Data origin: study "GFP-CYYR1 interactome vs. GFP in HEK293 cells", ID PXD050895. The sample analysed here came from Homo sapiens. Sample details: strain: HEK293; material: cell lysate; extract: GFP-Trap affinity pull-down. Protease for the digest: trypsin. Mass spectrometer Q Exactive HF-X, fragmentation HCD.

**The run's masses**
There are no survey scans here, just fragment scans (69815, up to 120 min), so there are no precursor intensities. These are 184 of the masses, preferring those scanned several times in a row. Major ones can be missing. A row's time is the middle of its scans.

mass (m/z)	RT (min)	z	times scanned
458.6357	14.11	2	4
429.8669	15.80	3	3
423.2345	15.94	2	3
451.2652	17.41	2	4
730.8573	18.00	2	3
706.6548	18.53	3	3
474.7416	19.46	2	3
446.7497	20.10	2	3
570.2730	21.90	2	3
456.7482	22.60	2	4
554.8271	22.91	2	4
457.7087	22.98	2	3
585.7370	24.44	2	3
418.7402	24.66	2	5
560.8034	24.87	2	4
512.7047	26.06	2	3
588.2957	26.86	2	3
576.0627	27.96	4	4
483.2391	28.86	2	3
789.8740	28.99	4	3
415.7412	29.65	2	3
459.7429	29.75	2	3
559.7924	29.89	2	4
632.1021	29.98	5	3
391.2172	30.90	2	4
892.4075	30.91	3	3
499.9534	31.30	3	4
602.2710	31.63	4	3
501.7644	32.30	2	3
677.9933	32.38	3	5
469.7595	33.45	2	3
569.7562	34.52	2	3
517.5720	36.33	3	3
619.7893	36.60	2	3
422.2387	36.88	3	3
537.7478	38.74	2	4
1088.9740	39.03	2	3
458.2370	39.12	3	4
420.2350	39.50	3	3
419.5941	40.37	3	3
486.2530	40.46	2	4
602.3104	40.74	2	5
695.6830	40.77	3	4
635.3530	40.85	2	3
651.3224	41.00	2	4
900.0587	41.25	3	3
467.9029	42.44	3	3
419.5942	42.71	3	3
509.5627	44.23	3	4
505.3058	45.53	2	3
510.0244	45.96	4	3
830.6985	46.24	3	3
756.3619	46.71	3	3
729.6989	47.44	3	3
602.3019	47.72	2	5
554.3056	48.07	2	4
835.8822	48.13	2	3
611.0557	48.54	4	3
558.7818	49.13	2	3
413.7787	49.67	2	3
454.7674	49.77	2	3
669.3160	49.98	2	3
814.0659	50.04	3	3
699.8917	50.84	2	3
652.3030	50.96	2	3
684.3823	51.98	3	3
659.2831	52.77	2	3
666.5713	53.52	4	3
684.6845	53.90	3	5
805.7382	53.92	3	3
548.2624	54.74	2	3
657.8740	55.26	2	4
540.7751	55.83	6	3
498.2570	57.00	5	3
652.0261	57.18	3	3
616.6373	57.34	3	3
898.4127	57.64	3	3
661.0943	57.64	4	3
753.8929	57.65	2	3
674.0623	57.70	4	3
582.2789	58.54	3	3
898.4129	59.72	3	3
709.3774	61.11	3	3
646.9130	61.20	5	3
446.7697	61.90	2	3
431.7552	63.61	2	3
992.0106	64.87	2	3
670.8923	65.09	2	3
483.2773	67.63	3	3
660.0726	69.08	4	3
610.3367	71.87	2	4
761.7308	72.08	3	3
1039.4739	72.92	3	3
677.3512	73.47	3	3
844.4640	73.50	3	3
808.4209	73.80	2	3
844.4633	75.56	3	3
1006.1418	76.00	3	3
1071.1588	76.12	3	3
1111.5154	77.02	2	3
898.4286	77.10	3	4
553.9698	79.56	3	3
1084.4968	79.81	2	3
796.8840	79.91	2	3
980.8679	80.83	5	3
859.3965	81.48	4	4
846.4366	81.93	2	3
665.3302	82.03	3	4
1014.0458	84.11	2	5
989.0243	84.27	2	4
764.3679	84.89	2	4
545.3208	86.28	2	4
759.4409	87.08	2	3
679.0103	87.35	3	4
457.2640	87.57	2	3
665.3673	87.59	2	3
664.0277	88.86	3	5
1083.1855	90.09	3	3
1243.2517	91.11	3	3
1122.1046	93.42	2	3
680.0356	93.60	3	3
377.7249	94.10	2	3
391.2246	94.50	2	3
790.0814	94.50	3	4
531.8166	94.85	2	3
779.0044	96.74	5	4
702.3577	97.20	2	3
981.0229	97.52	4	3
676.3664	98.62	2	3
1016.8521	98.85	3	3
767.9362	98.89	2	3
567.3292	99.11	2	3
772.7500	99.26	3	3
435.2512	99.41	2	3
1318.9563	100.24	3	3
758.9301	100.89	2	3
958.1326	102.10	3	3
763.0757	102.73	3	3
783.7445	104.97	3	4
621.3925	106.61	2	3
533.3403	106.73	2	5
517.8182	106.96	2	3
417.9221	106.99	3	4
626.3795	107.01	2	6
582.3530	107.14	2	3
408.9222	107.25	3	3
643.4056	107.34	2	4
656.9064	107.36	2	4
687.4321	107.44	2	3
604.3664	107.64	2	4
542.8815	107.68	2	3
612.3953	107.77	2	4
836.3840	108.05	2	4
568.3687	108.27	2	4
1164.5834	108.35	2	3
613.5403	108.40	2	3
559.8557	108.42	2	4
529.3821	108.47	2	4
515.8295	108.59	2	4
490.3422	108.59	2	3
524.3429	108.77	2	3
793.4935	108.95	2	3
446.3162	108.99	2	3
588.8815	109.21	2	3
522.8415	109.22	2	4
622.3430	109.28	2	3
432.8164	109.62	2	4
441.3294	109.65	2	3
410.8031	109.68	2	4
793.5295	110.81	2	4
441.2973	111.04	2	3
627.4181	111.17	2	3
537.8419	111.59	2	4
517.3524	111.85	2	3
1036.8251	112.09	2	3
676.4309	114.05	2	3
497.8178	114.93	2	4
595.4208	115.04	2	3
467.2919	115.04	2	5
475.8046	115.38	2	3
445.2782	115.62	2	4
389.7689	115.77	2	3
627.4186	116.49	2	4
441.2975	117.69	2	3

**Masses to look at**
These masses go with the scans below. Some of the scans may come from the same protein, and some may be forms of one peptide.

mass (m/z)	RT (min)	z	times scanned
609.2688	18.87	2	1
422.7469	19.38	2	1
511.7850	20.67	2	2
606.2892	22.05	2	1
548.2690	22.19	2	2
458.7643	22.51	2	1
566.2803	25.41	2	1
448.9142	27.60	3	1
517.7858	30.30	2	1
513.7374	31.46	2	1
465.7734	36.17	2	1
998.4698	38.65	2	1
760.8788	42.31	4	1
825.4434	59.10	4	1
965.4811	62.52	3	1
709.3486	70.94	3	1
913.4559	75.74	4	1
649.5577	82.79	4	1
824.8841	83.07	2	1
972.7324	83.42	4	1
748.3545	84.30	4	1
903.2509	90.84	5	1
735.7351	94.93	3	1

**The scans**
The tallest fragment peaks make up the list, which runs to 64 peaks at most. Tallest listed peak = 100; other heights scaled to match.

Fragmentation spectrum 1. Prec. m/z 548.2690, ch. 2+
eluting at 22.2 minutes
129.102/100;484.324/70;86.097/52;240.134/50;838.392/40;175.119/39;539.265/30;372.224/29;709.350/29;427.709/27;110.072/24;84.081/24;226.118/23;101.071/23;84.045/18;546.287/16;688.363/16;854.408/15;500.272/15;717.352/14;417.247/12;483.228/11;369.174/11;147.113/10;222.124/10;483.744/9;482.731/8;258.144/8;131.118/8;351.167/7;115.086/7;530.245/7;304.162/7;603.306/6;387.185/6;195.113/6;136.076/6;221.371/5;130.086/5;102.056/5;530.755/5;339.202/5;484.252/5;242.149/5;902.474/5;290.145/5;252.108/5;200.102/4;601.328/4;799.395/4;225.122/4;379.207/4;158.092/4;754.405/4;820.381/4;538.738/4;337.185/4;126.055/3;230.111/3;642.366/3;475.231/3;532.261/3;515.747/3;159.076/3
Match: EKEYEIER - almost certain, 99%
Source protein: Desmoplakin (DSP, P15924)
Interpreted peaks: 84.045: imm. E-18; 84.081: imm. K-17; 86.097: imm. L/I; 102.056: a1; 136.076: imm. Y; 158.092: y1-17; 175.119: y1; 240.134: b2-18; 258.144: b2; 304.162: y2; 369.174: b3-18; 387.185: b3; 417.247: y3; 475.231: y7-17(2+); 483.744: y7(2+); 539.265: prec-18(2+); 546.287: y4; 709.350: y5; 820.381: y6-18; 838.392: y6
Likely interfering peptide: EKPQISAAQSTQPQK (3+, m/z 547.63): 147.113: y1; 372.224: y3; 601.328: y5; 688.363: y6; 754.405: b7

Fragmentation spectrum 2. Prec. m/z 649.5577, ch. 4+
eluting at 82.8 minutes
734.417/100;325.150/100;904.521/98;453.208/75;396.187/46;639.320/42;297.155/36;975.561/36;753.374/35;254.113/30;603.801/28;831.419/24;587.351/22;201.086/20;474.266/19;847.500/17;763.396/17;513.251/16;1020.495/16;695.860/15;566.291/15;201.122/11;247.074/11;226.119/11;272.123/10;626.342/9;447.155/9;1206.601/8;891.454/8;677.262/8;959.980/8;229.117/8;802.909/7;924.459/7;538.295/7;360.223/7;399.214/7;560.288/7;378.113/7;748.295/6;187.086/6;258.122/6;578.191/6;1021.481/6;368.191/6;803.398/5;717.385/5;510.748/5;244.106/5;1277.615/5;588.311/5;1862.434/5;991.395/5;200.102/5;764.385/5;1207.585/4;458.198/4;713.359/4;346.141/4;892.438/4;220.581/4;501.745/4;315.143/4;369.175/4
Match: AEMDMVAWGVDLASVEQHINSHR - almost certain, 99%
Source protein: Desmoplakin (DSP, P15924)
Interpreted peaks: 201.086: b2; 272.123: internal-GVD; 315.143: internal-AWG; 346.141: internal-DMV; 378.113: internal-MDM; 399.214: y3; 447.155: b4; 501.745: y8-18(2+); 510.748: y8(2+); 513.251: y4; 560.288: y9(2+); 578.191: b5; 603.801: y10(2+); 626.342: y5; 639.320: y11(2+); 677.262: b6; 695.860: y12(2+); 748.295: b7; 753.374: y13(2+); 763.396: y6; 802.909: y14(2+); 831.419: y15(2+); 891.454: y7; 924.459: y16(2+); 959.980: y17(2+); 991.395: b9; 1020.495: y8; 1206.601: y10; 1277.615: y11

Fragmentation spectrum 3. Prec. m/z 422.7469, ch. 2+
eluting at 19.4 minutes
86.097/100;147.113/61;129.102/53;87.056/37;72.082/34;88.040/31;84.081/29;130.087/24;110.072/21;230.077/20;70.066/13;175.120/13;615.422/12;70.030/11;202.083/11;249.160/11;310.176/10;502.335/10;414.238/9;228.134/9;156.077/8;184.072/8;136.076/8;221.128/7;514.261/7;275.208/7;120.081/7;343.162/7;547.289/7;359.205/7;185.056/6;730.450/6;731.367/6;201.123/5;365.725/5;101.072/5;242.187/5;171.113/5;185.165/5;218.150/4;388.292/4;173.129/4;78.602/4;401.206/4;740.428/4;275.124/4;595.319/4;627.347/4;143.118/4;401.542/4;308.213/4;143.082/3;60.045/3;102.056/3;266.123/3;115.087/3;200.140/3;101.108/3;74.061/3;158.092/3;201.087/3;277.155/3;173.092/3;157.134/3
Match: NDLNLKK - almost certain, 99%
Source protein: Desmoplakin (DSP, P15924)
Interpreted peaks: 84.081: imm. K-17; 86.097: imm. L/I; 87.056: a1; 88.040: imm. D; 101.108: imm. K; 129.102: y1-18; 130.087: y1-17; 147.113: y1; 200.140: internal-LN-28; 202.083: a2; 228.134: internal-LN; 230.077: b2; 242.187: internal-LK; 275.208: y2; 308.213: y5(2+); 343.162: b3; 365.725: y6(2+); 388.292: y3; 414.238: prec-17(2+); 502.335: y4; 615.422: y5; 730.450: y6

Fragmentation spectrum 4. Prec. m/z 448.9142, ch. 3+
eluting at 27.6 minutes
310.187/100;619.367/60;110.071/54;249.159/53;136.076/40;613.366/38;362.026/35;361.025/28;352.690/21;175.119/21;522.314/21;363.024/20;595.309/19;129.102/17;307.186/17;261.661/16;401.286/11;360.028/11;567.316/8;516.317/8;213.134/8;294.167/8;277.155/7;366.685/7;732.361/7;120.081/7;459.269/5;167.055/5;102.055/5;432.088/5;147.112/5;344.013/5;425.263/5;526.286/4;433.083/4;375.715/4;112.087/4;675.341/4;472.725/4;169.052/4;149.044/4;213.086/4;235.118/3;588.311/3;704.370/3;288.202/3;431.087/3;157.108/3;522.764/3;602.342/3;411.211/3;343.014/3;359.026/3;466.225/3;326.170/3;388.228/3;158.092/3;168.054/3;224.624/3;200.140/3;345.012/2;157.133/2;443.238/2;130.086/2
Match: RHPGFHPDLLR - almost certain, 99%
Source protein: Krueppel-like factor 16 (KLF16, Q9BXK1)
Interpreted peaks: 110.071: imm. H; 112.087: imm. R-17; 120.081: imm. F; 157.108: y1-18; 158.092: y1-17; 175.119: y1; 224.624: b4(2+); 288.202: y2; 294.167: b2; 307.186: y5(2+); 326.170: internal-PDL; 366.685: b6(2+); 375.715: y6(2+); 401.286: y3; 443.238: prec-17(3+); 472.725: b8(2+); 516.317: y4; 526.286: y9(2+); 567.316: a5; 595.309: b5; 613.366: y5; 704.370: a6; 732.361: b6

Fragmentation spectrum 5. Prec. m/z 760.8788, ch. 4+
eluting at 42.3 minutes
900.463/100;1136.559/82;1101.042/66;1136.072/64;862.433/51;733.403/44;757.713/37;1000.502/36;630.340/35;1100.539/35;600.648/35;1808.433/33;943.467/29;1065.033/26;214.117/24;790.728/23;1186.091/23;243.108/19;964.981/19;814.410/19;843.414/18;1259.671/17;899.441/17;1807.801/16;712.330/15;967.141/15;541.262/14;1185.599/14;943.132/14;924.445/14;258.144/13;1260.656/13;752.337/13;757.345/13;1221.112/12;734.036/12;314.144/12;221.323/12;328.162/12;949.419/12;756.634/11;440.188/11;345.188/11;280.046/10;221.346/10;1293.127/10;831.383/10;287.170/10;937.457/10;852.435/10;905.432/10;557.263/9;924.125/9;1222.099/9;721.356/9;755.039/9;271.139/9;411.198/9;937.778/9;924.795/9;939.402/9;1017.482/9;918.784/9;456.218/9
Match: AAAGGQGSAVAAEAEPGKEEPPARSSLFQEK - highly likely, 90%
Source protein: Egl nine homolog 1 (EGLN1, Q9GZT9)
Interpreted peaks: 214.117: b3; 243.108: internal-GGQ; 258.144: y2-18; 271.139: b4; 314.144: internal-AGGQ; 328.162: b5; 411.198: y7-17(2+); 456.218: b6; 541.262: internal-PGKEE; 600.648: y16(3+); 630.340: y11(2+); 734.036: y20(3+); 756.634: prec-17(4+); 757.713: y21(3+); 790.728: y22(3+); 814.410: y23(3+); 843.414: y24(3+); 862.433: y25(3+); 900.463: y16(2+); 924.125: y27(3+); 943.132: y28(3+); 943.467: y28(3+) M+1; 964.981: y17(2+); 1000.502: y18(2+); 1065.033: y19(2+); 1100.539: y20(2+); 1101.042: y20(2+) M+1; 1136.072: y21(2+); 1136.559: b25-18(2+); 1185.599: y22(2+); 1186.091: y22(2+) M+1; 1221.112: y23(2+); 1259.671: y11; 1293.127: y25(2+)

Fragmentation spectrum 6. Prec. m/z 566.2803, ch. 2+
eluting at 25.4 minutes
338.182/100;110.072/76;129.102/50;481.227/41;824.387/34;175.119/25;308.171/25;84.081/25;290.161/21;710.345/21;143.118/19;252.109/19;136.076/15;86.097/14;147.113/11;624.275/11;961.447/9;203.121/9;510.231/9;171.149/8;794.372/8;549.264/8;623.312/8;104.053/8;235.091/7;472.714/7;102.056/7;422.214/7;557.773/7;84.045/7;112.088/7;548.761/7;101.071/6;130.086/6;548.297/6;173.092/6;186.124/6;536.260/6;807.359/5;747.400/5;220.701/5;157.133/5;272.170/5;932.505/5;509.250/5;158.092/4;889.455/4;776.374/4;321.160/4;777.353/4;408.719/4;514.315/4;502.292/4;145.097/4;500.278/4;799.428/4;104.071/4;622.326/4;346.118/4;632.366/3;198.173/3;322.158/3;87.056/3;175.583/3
Match: GIHNSIGDYR - almost certain, 99%
Source protein: Desmoplakin (DSP, P15924)
Interpreted peaks: 86.097: imm. L/I; 87.056: imm. N; 110.072: imm. H; 112.088: imm. R-17; 136.076: imm. Y; 143.118: a2; 158.092: y1-17; 175.119: y1; 252.109: internal-HN; 290.161: b3-18; 308.171: b3; 338.182: y2; 422.214: b4; 472.714: y8-17(2+); 481.227: y8(2+); 509.250: b5; 510.231: y4; 622.326: b6; 623.312: y5; 710.345: y6; 776.374: b8-18; 777.353: b8-17; 794.372: b8; 807.359: y7-17; 824.387: y7; 961.447: y8

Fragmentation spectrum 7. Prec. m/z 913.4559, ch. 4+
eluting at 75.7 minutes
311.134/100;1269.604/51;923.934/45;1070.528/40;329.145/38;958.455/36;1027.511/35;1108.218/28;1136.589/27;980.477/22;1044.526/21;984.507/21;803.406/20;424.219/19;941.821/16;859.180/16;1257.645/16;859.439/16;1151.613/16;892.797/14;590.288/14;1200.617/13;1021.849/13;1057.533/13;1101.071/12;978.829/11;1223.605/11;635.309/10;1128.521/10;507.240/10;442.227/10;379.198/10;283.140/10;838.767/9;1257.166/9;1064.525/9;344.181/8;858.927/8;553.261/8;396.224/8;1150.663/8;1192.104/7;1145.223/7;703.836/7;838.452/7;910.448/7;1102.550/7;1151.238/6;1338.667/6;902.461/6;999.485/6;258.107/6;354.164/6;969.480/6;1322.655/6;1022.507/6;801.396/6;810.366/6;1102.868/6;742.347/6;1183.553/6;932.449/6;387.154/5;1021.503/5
Match: EAQLEEQFYLQALKLPNQTHPDVPVGDESQAR - almost certain, 99%
Source protein: Serine--tRNA ligase, mitochondrial (SARS2, Q9NP81)
Interpreted peaks: 258.107: internal-EQ; 311.134: b3-18; 329.145: b3; 424.219: b4-18; 442.227: b4; 553.261: b5-18; 590.288: y5; 635.309: y12(2+); 703.836: y13(2+); 810.366: b7-18; 838.452: y23(3+); 892.797: y24(3+); 923.934: y17(2+); 941.821: y25(3+); 958.455: y9; 980.477: y18(2+); 984.507: y26(3+); 1027.511: y27(3+); 1044.526: y19(2+); 1057.533: y10; 1070.528: y28(3+); 1101.071: y20(2+); 1108.218: y29(3+); 1136.589: y21(2+); 1192.104: y22-17(2+); 1200.617: y22(2+); 1257.166: y23(2+); 1269.604: y12; 1338.667: y24(2+)

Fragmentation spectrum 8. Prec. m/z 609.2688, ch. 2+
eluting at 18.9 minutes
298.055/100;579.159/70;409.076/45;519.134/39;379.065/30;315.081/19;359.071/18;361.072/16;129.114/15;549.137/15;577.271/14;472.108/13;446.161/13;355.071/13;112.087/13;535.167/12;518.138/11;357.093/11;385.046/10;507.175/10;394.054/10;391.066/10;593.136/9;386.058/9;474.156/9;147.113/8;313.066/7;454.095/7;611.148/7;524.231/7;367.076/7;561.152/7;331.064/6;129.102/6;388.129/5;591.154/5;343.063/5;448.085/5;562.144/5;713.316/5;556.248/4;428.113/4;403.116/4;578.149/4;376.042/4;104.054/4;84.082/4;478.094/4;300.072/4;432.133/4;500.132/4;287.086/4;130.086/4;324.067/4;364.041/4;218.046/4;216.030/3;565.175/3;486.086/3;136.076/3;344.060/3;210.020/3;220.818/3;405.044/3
Match: TM(ox)RQEDYMK - more likely than not, 70%; TMRQEDYM(ox)K - less likely, 15%
Too few site-determining ions to place the modification firmly.
Source protein: Desmoplakin (DSP, P15924)
Interpreted peaks (best match): 84.082: imm. K-17; 104.054: imm. M; 112.087: imm. R-17; 129.102: y1-18; 129.114: imm. R; 130.086: y1-17; 136.076: imm. Y; 147.113: y1; 556.248: y4; 577.271: prec-64(2+); 713.316: b6-64

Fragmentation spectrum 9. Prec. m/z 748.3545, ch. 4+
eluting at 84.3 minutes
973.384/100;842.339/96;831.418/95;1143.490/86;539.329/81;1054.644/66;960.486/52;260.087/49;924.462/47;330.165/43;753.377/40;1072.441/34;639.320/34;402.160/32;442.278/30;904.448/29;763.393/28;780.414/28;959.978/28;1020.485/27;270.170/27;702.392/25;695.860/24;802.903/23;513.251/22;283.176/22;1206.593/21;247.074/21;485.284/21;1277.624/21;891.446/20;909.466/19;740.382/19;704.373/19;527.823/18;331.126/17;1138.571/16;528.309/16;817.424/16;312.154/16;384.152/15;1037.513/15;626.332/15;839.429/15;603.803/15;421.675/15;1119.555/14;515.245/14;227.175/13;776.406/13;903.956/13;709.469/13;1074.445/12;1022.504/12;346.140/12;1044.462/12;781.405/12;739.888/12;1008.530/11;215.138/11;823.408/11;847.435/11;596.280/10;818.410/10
Relative to scan 2, this peptide measures about 395.19 Da heavier. Shared peaks include that scan's y11, y11(2+), y12(2+), y13(2+), y14(2+), y15(2+), y16(2+) and y17(2+). Moved by the same mass: that scan's b2 to 596.280 (b5 here), b4 to 842.339 (b7 here), b5 to 973.384 (b8 here), b6 to 1072.441 (b9 here), b7 to 1143.490 (b10 here).
Match: (pyro)-QQRAEMDMVAWGVDLASVEQHINSHR - almost certain, 99%
Source protein: Desmoplakin (DSP, P15924)
Interpreted peaks: 247.074: internal-MD; 346.140: internal-DMV; 421.675: b7(2+); 513.251: y4; 596.280: b5; 603.803: y10(2+); 626.332: y5; 639.320: y11(2+); 695.860: y12(2+); 753.377: y13(2+); 763.393: y6; 802.903: y14(2+); 831.418: y15(2+); 842.339: b7; 891.446: y7; 924.462: y16(2+); 959.978: y17(2+); 960.486: y17(2+) M+1; 973.384: b8; 1020.485: y8; 1044.462: a9; 1072.441: b9; 1119.555: y9; 1143.490: b10; 1206.593: y10; 1277.624: y11

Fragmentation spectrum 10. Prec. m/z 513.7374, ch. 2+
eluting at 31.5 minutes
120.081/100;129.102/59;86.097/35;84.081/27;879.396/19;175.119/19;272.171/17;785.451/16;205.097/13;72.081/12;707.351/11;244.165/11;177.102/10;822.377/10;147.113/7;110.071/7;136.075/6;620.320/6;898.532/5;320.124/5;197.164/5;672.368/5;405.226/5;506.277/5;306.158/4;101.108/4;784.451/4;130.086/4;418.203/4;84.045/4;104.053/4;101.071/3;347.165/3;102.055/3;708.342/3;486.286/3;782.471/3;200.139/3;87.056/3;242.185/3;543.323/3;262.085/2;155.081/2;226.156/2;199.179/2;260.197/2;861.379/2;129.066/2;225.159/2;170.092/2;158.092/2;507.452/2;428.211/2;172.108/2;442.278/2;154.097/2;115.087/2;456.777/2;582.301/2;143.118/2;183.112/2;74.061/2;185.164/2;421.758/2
Match: FGDSNTVMR - almost certain, 99%
Source protein: Desmoplakin (DSP, P15924)
Interpreted peaks: 72.081: imm. V; 74.061: imm. T; 87.056: imm. N; 104.053: imm. M; 120.081: imm. F; 158.092: y1-17; 175.119: y1; 177.102: a2; 205.097: b2; 306.158: y2; 320.124: b3; 405.226: y3; 506.277: y4; 620.320: y5; 707.351: y6; 822.377: y7; 861.379: y8-18; 879.396: y8

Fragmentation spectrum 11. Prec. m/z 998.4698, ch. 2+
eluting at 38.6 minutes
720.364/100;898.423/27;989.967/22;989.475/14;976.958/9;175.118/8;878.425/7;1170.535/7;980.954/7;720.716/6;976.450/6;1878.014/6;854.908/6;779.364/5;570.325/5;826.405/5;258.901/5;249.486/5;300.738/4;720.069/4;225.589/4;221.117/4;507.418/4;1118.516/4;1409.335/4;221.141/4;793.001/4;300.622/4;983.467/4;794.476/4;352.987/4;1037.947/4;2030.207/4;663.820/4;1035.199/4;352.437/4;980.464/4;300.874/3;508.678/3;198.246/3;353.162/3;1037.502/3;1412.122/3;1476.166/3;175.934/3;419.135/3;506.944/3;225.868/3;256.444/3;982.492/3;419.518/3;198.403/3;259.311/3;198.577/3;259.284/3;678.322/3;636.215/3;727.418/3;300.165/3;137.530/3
Match: AESGPDLRYEVTSGGGGTSR - almost certain, 99%
Source protein: Desmoplakin (DSP, P15924)
Interpreted peaks: 175.118: y1; 663.820: y13(2+); 678.322: y8; 720.364: y14(2+); 779.364: y9; 826.405: b8; 854.908: y17(2+); 878.425: y10; 898.423: y18(2+); 989.475: b9; 989.967: prec-17(2+); 1118.516: b10; 1170.535: y12

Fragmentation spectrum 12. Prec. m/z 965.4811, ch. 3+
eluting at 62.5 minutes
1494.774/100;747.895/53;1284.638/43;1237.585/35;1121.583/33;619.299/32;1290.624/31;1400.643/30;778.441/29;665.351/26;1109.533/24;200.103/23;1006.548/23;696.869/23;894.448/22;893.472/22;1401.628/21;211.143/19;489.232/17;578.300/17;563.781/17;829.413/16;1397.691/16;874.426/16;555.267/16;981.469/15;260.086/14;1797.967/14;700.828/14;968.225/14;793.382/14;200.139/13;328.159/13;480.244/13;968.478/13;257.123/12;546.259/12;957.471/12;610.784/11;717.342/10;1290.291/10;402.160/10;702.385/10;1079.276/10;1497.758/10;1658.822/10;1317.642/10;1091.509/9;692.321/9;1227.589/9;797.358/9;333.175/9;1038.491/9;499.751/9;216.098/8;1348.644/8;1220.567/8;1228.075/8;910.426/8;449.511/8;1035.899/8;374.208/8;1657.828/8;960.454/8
Match: AQQIHSQTSQQYPLYDLDLGKFGEK - almost certain, 99%
Source protein: Desmoplakin (DSP, P15924)
Interpreted peaks: 200.103: b2; 211.143: internal-PL; 216.098: internal-SQ; 257.123: internal-QQ; 328.159: b3; 333.175: y3; 374.208: internal-YPL; 480.244: y4; 489.232: internal-PLYD; 546.259: b10-18(2+); 555.267: b10(2+); 578.300: b5; 610.784: b11-17(2+); 619.299: b11(2+); 665.351: y6; 692.321: b12-17(2+); 700.828: b12(2+); 717.342: internal-PLYDLD; 747.895: y13(2+); 778.441: y7; 793.382: b7; 829.413: y14(2+); 893.472: y8; 894.448: b8; 957.471: y16(2+); 981.469: b9; 1006.548: y9; 1091.509: b10-18; 1109.533: b10; 1121.583: y10; 1220.567: b11-17; 1227.589: y21(2+); 1237.585: b11; 1284.638: y11; 1400.643: b12; 1494.774: y13; 1657.828: y14; 1658.822: y14 M+1

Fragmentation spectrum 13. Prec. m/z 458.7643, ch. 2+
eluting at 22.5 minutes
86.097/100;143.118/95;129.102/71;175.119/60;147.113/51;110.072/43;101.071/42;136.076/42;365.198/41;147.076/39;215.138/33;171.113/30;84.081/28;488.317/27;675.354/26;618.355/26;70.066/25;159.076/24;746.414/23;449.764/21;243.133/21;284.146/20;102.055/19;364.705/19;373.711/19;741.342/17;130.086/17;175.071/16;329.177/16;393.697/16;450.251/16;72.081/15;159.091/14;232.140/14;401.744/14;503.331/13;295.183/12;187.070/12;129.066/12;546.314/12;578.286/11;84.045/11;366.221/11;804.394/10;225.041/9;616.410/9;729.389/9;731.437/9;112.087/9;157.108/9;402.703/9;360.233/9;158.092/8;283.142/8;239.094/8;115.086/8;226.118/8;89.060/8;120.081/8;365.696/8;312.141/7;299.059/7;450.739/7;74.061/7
Match: GLQDSIRK - almost certain, 98%
Source protein: Desmoplakin (DSP, P15924)
Interpreted peaks: 84.045: imm. Q-17; 84.081: imm. K-17; 86.097: imm. L/I; 101.071: imm. Q; 112.087: imm. R-17; 129.102: y1-18; 130.086: y1-17; 143.118: a2; 147.113: y1; 171.113: b2; 364.705: y6-18(2+); 365.198: y6-17(2+); 373.711: y6(2+); 450.251: prec-17(2+); 503.331: y4; 618.355: y5; 729.389: y6-17; 746.414: y6

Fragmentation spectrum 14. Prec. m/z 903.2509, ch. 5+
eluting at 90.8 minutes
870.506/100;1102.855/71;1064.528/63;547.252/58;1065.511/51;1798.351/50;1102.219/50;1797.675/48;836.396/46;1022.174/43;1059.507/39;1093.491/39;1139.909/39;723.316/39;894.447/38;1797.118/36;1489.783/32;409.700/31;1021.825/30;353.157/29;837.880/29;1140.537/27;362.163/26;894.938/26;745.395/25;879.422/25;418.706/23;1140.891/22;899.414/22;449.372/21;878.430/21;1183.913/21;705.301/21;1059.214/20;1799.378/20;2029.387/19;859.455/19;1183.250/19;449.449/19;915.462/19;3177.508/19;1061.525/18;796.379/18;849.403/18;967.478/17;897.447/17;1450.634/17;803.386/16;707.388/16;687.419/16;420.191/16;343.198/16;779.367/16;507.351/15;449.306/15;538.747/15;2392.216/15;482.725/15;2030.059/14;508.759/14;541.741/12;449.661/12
Match: HQNQNTIQELLQNCSDCLMRAELIVQPELKYGDGIQLTR - about even, 60%
Source protein: Desmoplakin (DSP, P15924), if the peptide is right
Interpreted peaks: 343.198: internal-TIQ; 353.157: b6-18(2+); 362.163: b6(2+); 409.700: b7-18(2+); 418.706: b7(2+); 482.725: b8(2+); 538.747: b9-17(2+); 547.252: b9(2+); 687.419: y6; 705.301: b6-18; 723.316: b6; 745.395: y13(2+); 836.396: b7; 859.455: y8; 1093.491: b9; 1489.783: y13

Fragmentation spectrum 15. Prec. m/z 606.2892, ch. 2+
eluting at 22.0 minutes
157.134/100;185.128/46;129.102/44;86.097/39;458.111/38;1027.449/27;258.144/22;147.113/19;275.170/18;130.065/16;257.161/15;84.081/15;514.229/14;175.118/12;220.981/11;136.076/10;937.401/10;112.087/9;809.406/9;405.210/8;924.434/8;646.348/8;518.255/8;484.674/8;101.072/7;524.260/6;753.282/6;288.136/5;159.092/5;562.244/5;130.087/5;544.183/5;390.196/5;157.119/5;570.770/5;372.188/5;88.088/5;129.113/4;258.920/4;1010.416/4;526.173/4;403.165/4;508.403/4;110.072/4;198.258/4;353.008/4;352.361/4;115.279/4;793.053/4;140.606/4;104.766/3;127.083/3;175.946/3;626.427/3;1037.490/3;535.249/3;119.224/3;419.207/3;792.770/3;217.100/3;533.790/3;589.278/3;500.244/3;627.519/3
Match: ALCDYKQDQK - almost certain, 99%
Source protein: Desmoplakin (DSP, P15924)
Interpreted peaks: 84.081: imm. K-17; 86.097: imm. L/I; 101.072: imm. Q; 129.102: y1-18; 130.087: y1-17; 136.076: imm. Y; 147.113: y1; 157.134: a2; 185.128: b2; 217.100: internal-LC; 257.161: y2-18; 258.144: y2-17; 275.170: y2; 288.136: b3; 372.188: y3-18; 390.196: y3; 403.165: b4; 405.210: y6(2+); 500.244: y4-18; 514.229: y8(2+); 518.255: y4; 535.249: internal-DYKQ; 570.770: y9(2+); 646.348: y5; 809.406: y6; 924.434: y7; 937.401: b8; 1010.416: y8-17; 1027.449: y8

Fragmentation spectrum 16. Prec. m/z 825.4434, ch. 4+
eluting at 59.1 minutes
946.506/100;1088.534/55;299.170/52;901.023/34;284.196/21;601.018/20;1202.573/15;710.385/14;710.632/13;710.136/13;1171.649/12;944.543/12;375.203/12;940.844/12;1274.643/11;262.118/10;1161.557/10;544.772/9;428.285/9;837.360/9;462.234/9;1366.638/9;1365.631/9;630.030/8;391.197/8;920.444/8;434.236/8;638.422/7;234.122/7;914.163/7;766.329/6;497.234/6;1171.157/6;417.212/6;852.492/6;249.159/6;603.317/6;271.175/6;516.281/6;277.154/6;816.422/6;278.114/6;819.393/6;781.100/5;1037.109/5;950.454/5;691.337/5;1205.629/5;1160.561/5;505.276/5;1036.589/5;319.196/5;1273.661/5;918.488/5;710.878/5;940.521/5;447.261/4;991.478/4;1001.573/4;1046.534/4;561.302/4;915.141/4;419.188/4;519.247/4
Match: ANLYPPSNTPGDALSPGGGLRPNGQTKPLPALK - highly likely, 90%
Source protein: Egl nine homolog 1 (EGLN1, Q9GZT9)
Interpreted peaks: 249.159: internal-LY-28; 271.175: a3; 277.154: internal-LY; 299.170: b3; 391.197: internal-NLY; 428.285: y4; 434.236: a4; 462.234: b4; 497.234: internal-PPSNT; 601.018: y18(3+); 630.030: y19(3+); 638.422: y6; 781.100: y24(3+); 852.492: y17(2+); 901.023: y18(2+); 914.163: y28(3+); 944.543: y19(2+); 946.506: y29(3+); 1036.589: y21(2+); 1171.157: y24(2+); 1171.649: y24(2+) M+1

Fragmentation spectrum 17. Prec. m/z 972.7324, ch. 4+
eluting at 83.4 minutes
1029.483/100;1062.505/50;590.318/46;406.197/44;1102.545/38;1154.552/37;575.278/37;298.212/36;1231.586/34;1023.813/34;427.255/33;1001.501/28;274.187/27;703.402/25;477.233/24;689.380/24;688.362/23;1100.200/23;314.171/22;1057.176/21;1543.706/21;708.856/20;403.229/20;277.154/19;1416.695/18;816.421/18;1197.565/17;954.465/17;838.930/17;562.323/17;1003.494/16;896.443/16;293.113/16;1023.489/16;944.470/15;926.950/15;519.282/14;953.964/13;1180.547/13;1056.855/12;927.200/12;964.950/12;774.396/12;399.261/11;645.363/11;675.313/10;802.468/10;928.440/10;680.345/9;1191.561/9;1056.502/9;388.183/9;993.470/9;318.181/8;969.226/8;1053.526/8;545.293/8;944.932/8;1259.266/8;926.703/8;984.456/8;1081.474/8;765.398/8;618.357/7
Match: no reliable match

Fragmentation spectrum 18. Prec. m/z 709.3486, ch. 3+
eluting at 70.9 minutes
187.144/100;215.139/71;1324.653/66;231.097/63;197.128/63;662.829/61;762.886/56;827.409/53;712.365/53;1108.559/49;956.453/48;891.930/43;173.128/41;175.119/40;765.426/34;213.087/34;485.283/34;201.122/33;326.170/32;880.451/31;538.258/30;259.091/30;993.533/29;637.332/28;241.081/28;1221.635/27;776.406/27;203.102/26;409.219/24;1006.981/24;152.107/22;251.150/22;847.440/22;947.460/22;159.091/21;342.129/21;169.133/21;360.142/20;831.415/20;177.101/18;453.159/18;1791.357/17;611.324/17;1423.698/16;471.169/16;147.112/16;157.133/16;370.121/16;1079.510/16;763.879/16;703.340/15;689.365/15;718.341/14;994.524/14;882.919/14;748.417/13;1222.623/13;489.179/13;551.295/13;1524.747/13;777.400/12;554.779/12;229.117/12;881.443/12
Match: LTEEETVCLDLDKVEAYR - almost certain, 99%
Source protein: Desmoplakin (DSP, P15924)
Interpreted peaks: 173.128: internal-TV-28; 175.119: y1; 187.144: a2; 197.128: b2-18; 201.122: internal-TV; 203.102: internal-TE-28; 213.087: internal-TE-18; 215.139: b2; 229.117: internal-LD; 231.097: internal-TE; 241.081: internal-EE-18; 259.091: internal-EE; 326.170: b3-18; 342.129: internal-TEE-18; 360.142: internal-TEE; 409.219: y3; 489.179: internal-TEEE; 538.258: y4; 554.779: y9(2+); 611.324: y10(2+); 637.332: y5; 662.829: y11(2+); 703.340: prec-18(3+); 712.365: y12(2+); 762.886: y13(2+); 765.426: y6; 827.409: y14(2+); 880.451: y7; 882.919: y15-18(2+); 891.930: y15(2+); 956.453: y16(2+); 993.533: y8; 1006.981: y17(2+); 1108.559: y9; 1221.635: y10; 1324.653: y11

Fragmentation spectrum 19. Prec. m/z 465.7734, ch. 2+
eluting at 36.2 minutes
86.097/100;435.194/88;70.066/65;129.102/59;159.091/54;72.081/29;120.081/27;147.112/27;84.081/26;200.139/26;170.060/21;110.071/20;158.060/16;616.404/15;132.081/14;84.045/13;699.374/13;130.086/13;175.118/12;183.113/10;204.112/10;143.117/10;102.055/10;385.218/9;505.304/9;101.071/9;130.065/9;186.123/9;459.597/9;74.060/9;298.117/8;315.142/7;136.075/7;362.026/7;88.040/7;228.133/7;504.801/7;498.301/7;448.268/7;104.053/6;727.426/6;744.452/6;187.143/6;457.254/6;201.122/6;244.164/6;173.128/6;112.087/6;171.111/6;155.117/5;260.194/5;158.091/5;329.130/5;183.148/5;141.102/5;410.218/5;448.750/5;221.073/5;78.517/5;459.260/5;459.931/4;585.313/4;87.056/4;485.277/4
Match: WQLDKIK - almost certain, 98%
Source protein: Desmoplakin (DSP, P15924)
Interpreted peaks: 84.045: imm. Q-17; 84.081: imm. K-17; 86.097: imm. L/I; 88.040: imm. D; 101.071: imm. Q; 129.102: y1-18; 130.086: y1-17; 147.112: y1; 159.091: imm. W; 260.194: y2; 298.117: b2-17; 315.142: b2; 410.218: b3-18; 457.254: prec-17(2+); 616.404: y5; 727.426: y6-17; 744.452: y6

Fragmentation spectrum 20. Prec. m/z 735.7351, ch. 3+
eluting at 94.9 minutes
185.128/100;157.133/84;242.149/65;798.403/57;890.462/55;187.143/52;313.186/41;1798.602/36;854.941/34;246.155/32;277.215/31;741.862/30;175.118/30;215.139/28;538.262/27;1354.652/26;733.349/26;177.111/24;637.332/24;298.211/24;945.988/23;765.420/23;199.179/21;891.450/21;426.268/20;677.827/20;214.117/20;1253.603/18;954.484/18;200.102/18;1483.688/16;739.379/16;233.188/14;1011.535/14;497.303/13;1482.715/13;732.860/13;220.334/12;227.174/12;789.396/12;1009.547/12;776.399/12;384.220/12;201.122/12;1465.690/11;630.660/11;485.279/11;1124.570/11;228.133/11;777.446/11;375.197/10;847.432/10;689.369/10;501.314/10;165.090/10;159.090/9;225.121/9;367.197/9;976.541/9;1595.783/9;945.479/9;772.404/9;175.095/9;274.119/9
Match: ALLQAILQTEDMLKVYEAR - almost certain, 99%
Source protein: Desmoplakin (DSP, P15924)
Interpreted peaks: 157.133: a2; 175.118: y1; 185.128: b2; 199.179: internal-LL-28; 200.102: internal-QA; 227.174: internal-LL; 242.149: internal-LQ; 246.155: y2; 298.211: b3; 313.186: internal-LQA; 375.197: y3; 426.268: b4; 497.303: b5; 538.262: y4; 637.332: y5; 677.827: y11(2+); 732.860: y12-18(2+); 733.349: y12-17(2+); 741.862: y12(2+); 765.420: y6; 789.396: y13-18(2+); 798.403: y13(2+); 854.941: y14(2+); 890.462: y15(2+); 945.479: y16-18(2+); 945.988: y16-17(2+); 954.484: y16(2+); 1009.547: y8; 1124.570: y9; 1253.603: y10; 1354.652: y11; 1465.690: y12-17; 1482.715: y12; 1595.783: y13

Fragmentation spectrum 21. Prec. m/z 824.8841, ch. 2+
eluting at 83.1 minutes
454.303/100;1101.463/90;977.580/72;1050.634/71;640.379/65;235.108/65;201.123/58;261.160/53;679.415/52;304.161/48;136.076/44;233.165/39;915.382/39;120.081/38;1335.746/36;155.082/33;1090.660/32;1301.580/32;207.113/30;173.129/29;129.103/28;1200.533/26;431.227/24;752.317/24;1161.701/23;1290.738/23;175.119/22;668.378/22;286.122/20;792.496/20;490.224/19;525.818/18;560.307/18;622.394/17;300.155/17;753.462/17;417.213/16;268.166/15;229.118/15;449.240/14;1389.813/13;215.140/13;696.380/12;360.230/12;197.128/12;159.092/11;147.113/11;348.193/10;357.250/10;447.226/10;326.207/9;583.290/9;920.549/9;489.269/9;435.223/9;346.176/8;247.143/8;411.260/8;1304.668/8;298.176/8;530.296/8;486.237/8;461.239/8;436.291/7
Match: YAITVWYFDADER - almost certain, 99%
Source protein: Egl nine homolog 1 (EGLN1, Q9GZT9)
Interpreted peaks: 120.081: imm. F; 136.076: imm. Y; 159.092: imm. W; 175.119: y1; 207.113: a2; 235.108: b2; 304.161: y2; 348.193: b3; 431.227: b4-18; 449.240: b4; 490.224: y4; 530.296: b5-18; 752.317: y6; 915.382: y7; 1101.463: y8; 1200.533: y9; 1301.580: y10
Likely interfering peptide: LFVEALGQIGPAPPLK (2+, m/z 825.48): 147.113: y1; 261.160: b2; 357.250: y3; 360.230: b3; 454.303: y4; 489.269: b4; 560.307: b5; 622.394: y6; 679.415: y7; 792.496: y8; 977.580: y10; 1090.660: y11; 1161.701: y12; 1290.738: y13; 1389.813: y14

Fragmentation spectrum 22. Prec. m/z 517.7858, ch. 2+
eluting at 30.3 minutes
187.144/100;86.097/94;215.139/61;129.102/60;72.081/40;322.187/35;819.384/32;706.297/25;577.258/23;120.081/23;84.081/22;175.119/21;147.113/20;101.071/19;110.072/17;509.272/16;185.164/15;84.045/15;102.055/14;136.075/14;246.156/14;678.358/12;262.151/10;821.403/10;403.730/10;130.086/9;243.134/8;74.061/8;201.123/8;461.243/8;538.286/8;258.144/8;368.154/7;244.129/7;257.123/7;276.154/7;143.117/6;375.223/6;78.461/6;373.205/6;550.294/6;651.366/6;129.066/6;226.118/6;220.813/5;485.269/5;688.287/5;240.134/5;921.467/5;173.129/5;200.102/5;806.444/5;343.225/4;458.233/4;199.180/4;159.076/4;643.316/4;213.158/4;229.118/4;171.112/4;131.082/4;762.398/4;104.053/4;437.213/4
Match: IDKQIDFR - almost certain, 99%
Source protein: Desmoplakin (DSP, P15924)
Interpreted peaks: 84.045: imm. Q-17; 84.081: imm. K-17; 86.097: imm. L/I; 101.071: imm. Q; 120.081: imm. F; 175.119: y1; 201.123: a2; 229.118: b2; 322.187: y2; 403.730: y6(2+); 437.213: y3; 461.243: y7(2+); 485.269: b4; 509.272: prec-17(2+); 550.294: y4; 678.358: y5; 806.444: y6; 921.467: y7

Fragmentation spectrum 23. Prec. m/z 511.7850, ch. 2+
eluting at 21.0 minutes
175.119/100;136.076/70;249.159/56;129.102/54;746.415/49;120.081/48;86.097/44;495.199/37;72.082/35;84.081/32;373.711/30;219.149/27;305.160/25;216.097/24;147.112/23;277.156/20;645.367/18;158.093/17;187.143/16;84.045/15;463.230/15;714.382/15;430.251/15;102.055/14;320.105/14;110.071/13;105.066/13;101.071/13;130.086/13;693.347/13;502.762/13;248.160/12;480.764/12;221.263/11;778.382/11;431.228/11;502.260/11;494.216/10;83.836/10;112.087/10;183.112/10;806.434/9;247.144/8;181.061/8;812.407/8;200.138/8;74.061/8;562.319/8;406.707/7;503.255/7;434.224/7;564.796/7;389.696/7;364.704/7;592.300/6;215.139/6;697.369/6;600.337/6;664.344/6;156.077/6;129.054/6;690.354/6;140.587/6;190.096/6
Match: YLTGEKGVR - highly likely, 95%
Source protein: Egl nine homolog 1 (EGLN1, Q9GZT9)
Interpreted peaks: 72.082: imm. V; 74.061: imm. T; 84.045: imm. E-18; 84.081: imm. K-17; 86.097: imm. L/I; 102.055: imm. E; 112.087: imm. R-17; 136.076: imm. Y; 158.093: y1-17; 175.119: y1; 249.159: a2; 277.156: b2; 364.704: y7-18(2+); 373.711: y7(2+); 430.251: y8(2+); 645.367: y6; 746.415: y7

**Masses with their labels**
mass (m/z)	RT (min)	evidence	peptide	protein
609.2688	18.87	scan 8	TM(ox)RQEDYMK (site uncertain)	DSP
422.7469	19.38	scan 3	NDLNLKK	DSP
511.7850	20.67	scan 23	YLTGEKGVR	EGLN1
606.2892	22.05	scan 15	ALCDYKQDQK	DSP
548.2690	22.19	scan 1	EKEYEIER	DSP
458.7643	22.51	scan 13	GLQDSIRK	DSP
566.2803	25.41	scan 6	GIHNSIGDYR	DSP
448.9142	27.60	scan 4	RHPGFHPDLLR	KLF16
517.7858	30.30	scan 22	IDKQIDFR	DSP
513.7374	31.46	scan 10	FGDSNTVMR	DSP
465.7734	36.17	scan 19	WQLDKIK	DSP
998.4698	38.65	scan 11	AESGPDLRYEVTSGGGGTSR	DSP
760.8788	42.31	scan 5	AAAGGQGSAVAAEAEPGKEEPPARSSLFQEK	EGLN1
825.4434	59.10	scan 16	ANLYPPSNTPGDALSPGGGLRPNGQTKPLPALK	EGLN1
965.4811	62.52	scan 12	AQQIHSQTSQQYPLYDLDLGKFGEK	DSP
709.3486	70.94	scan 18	LTEEETVCLDLDKVEAYR	DSP
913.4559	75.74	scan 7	EAQLEEQFYLQALKLPNQTHPDVPVGDESQAR	SARS2
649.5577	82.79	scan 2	AEMDMVAWGVDLASVEQHINSHR	DSP
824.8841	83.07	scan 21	YAITVWYFDADER	EGLN1
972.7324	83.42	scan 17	unknown	-
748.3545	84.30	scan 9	(pyro)-QQRAEMDMVAWGVDLASVEQHINSHR	DSP
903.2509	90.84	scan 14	HQNQNTIQELLQNCSDCLMRAELIVQPELKYGDGIQLTR (uncertain)	DSP, if the peptide is right
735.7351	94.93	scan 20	ALLQAILQTEDMLKVYEAR	DSP

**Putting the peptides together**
- Scans 1, 2, 3, 6, 8, 9, 10, 11, 12, 13, 15, 18, 19, 20 and 22: 15 peptides of Desmoplakin (DSP, P15924). These scans cover residues 20-39, 197-239, 394-401, 465-474, 570-578, 772-808, 816-822, 835-859, 870-877, 917-925 and 1166-1173 of its 2871 residues. Scan 14 may belong here too.
- Scans 5, 16, 21 and 23: 4 peptides of Egl nine homolog 1 (EGLN1, Q9GZT9). These scans cover residues 129-192, 384-396 and 403-411 of its 426 residues.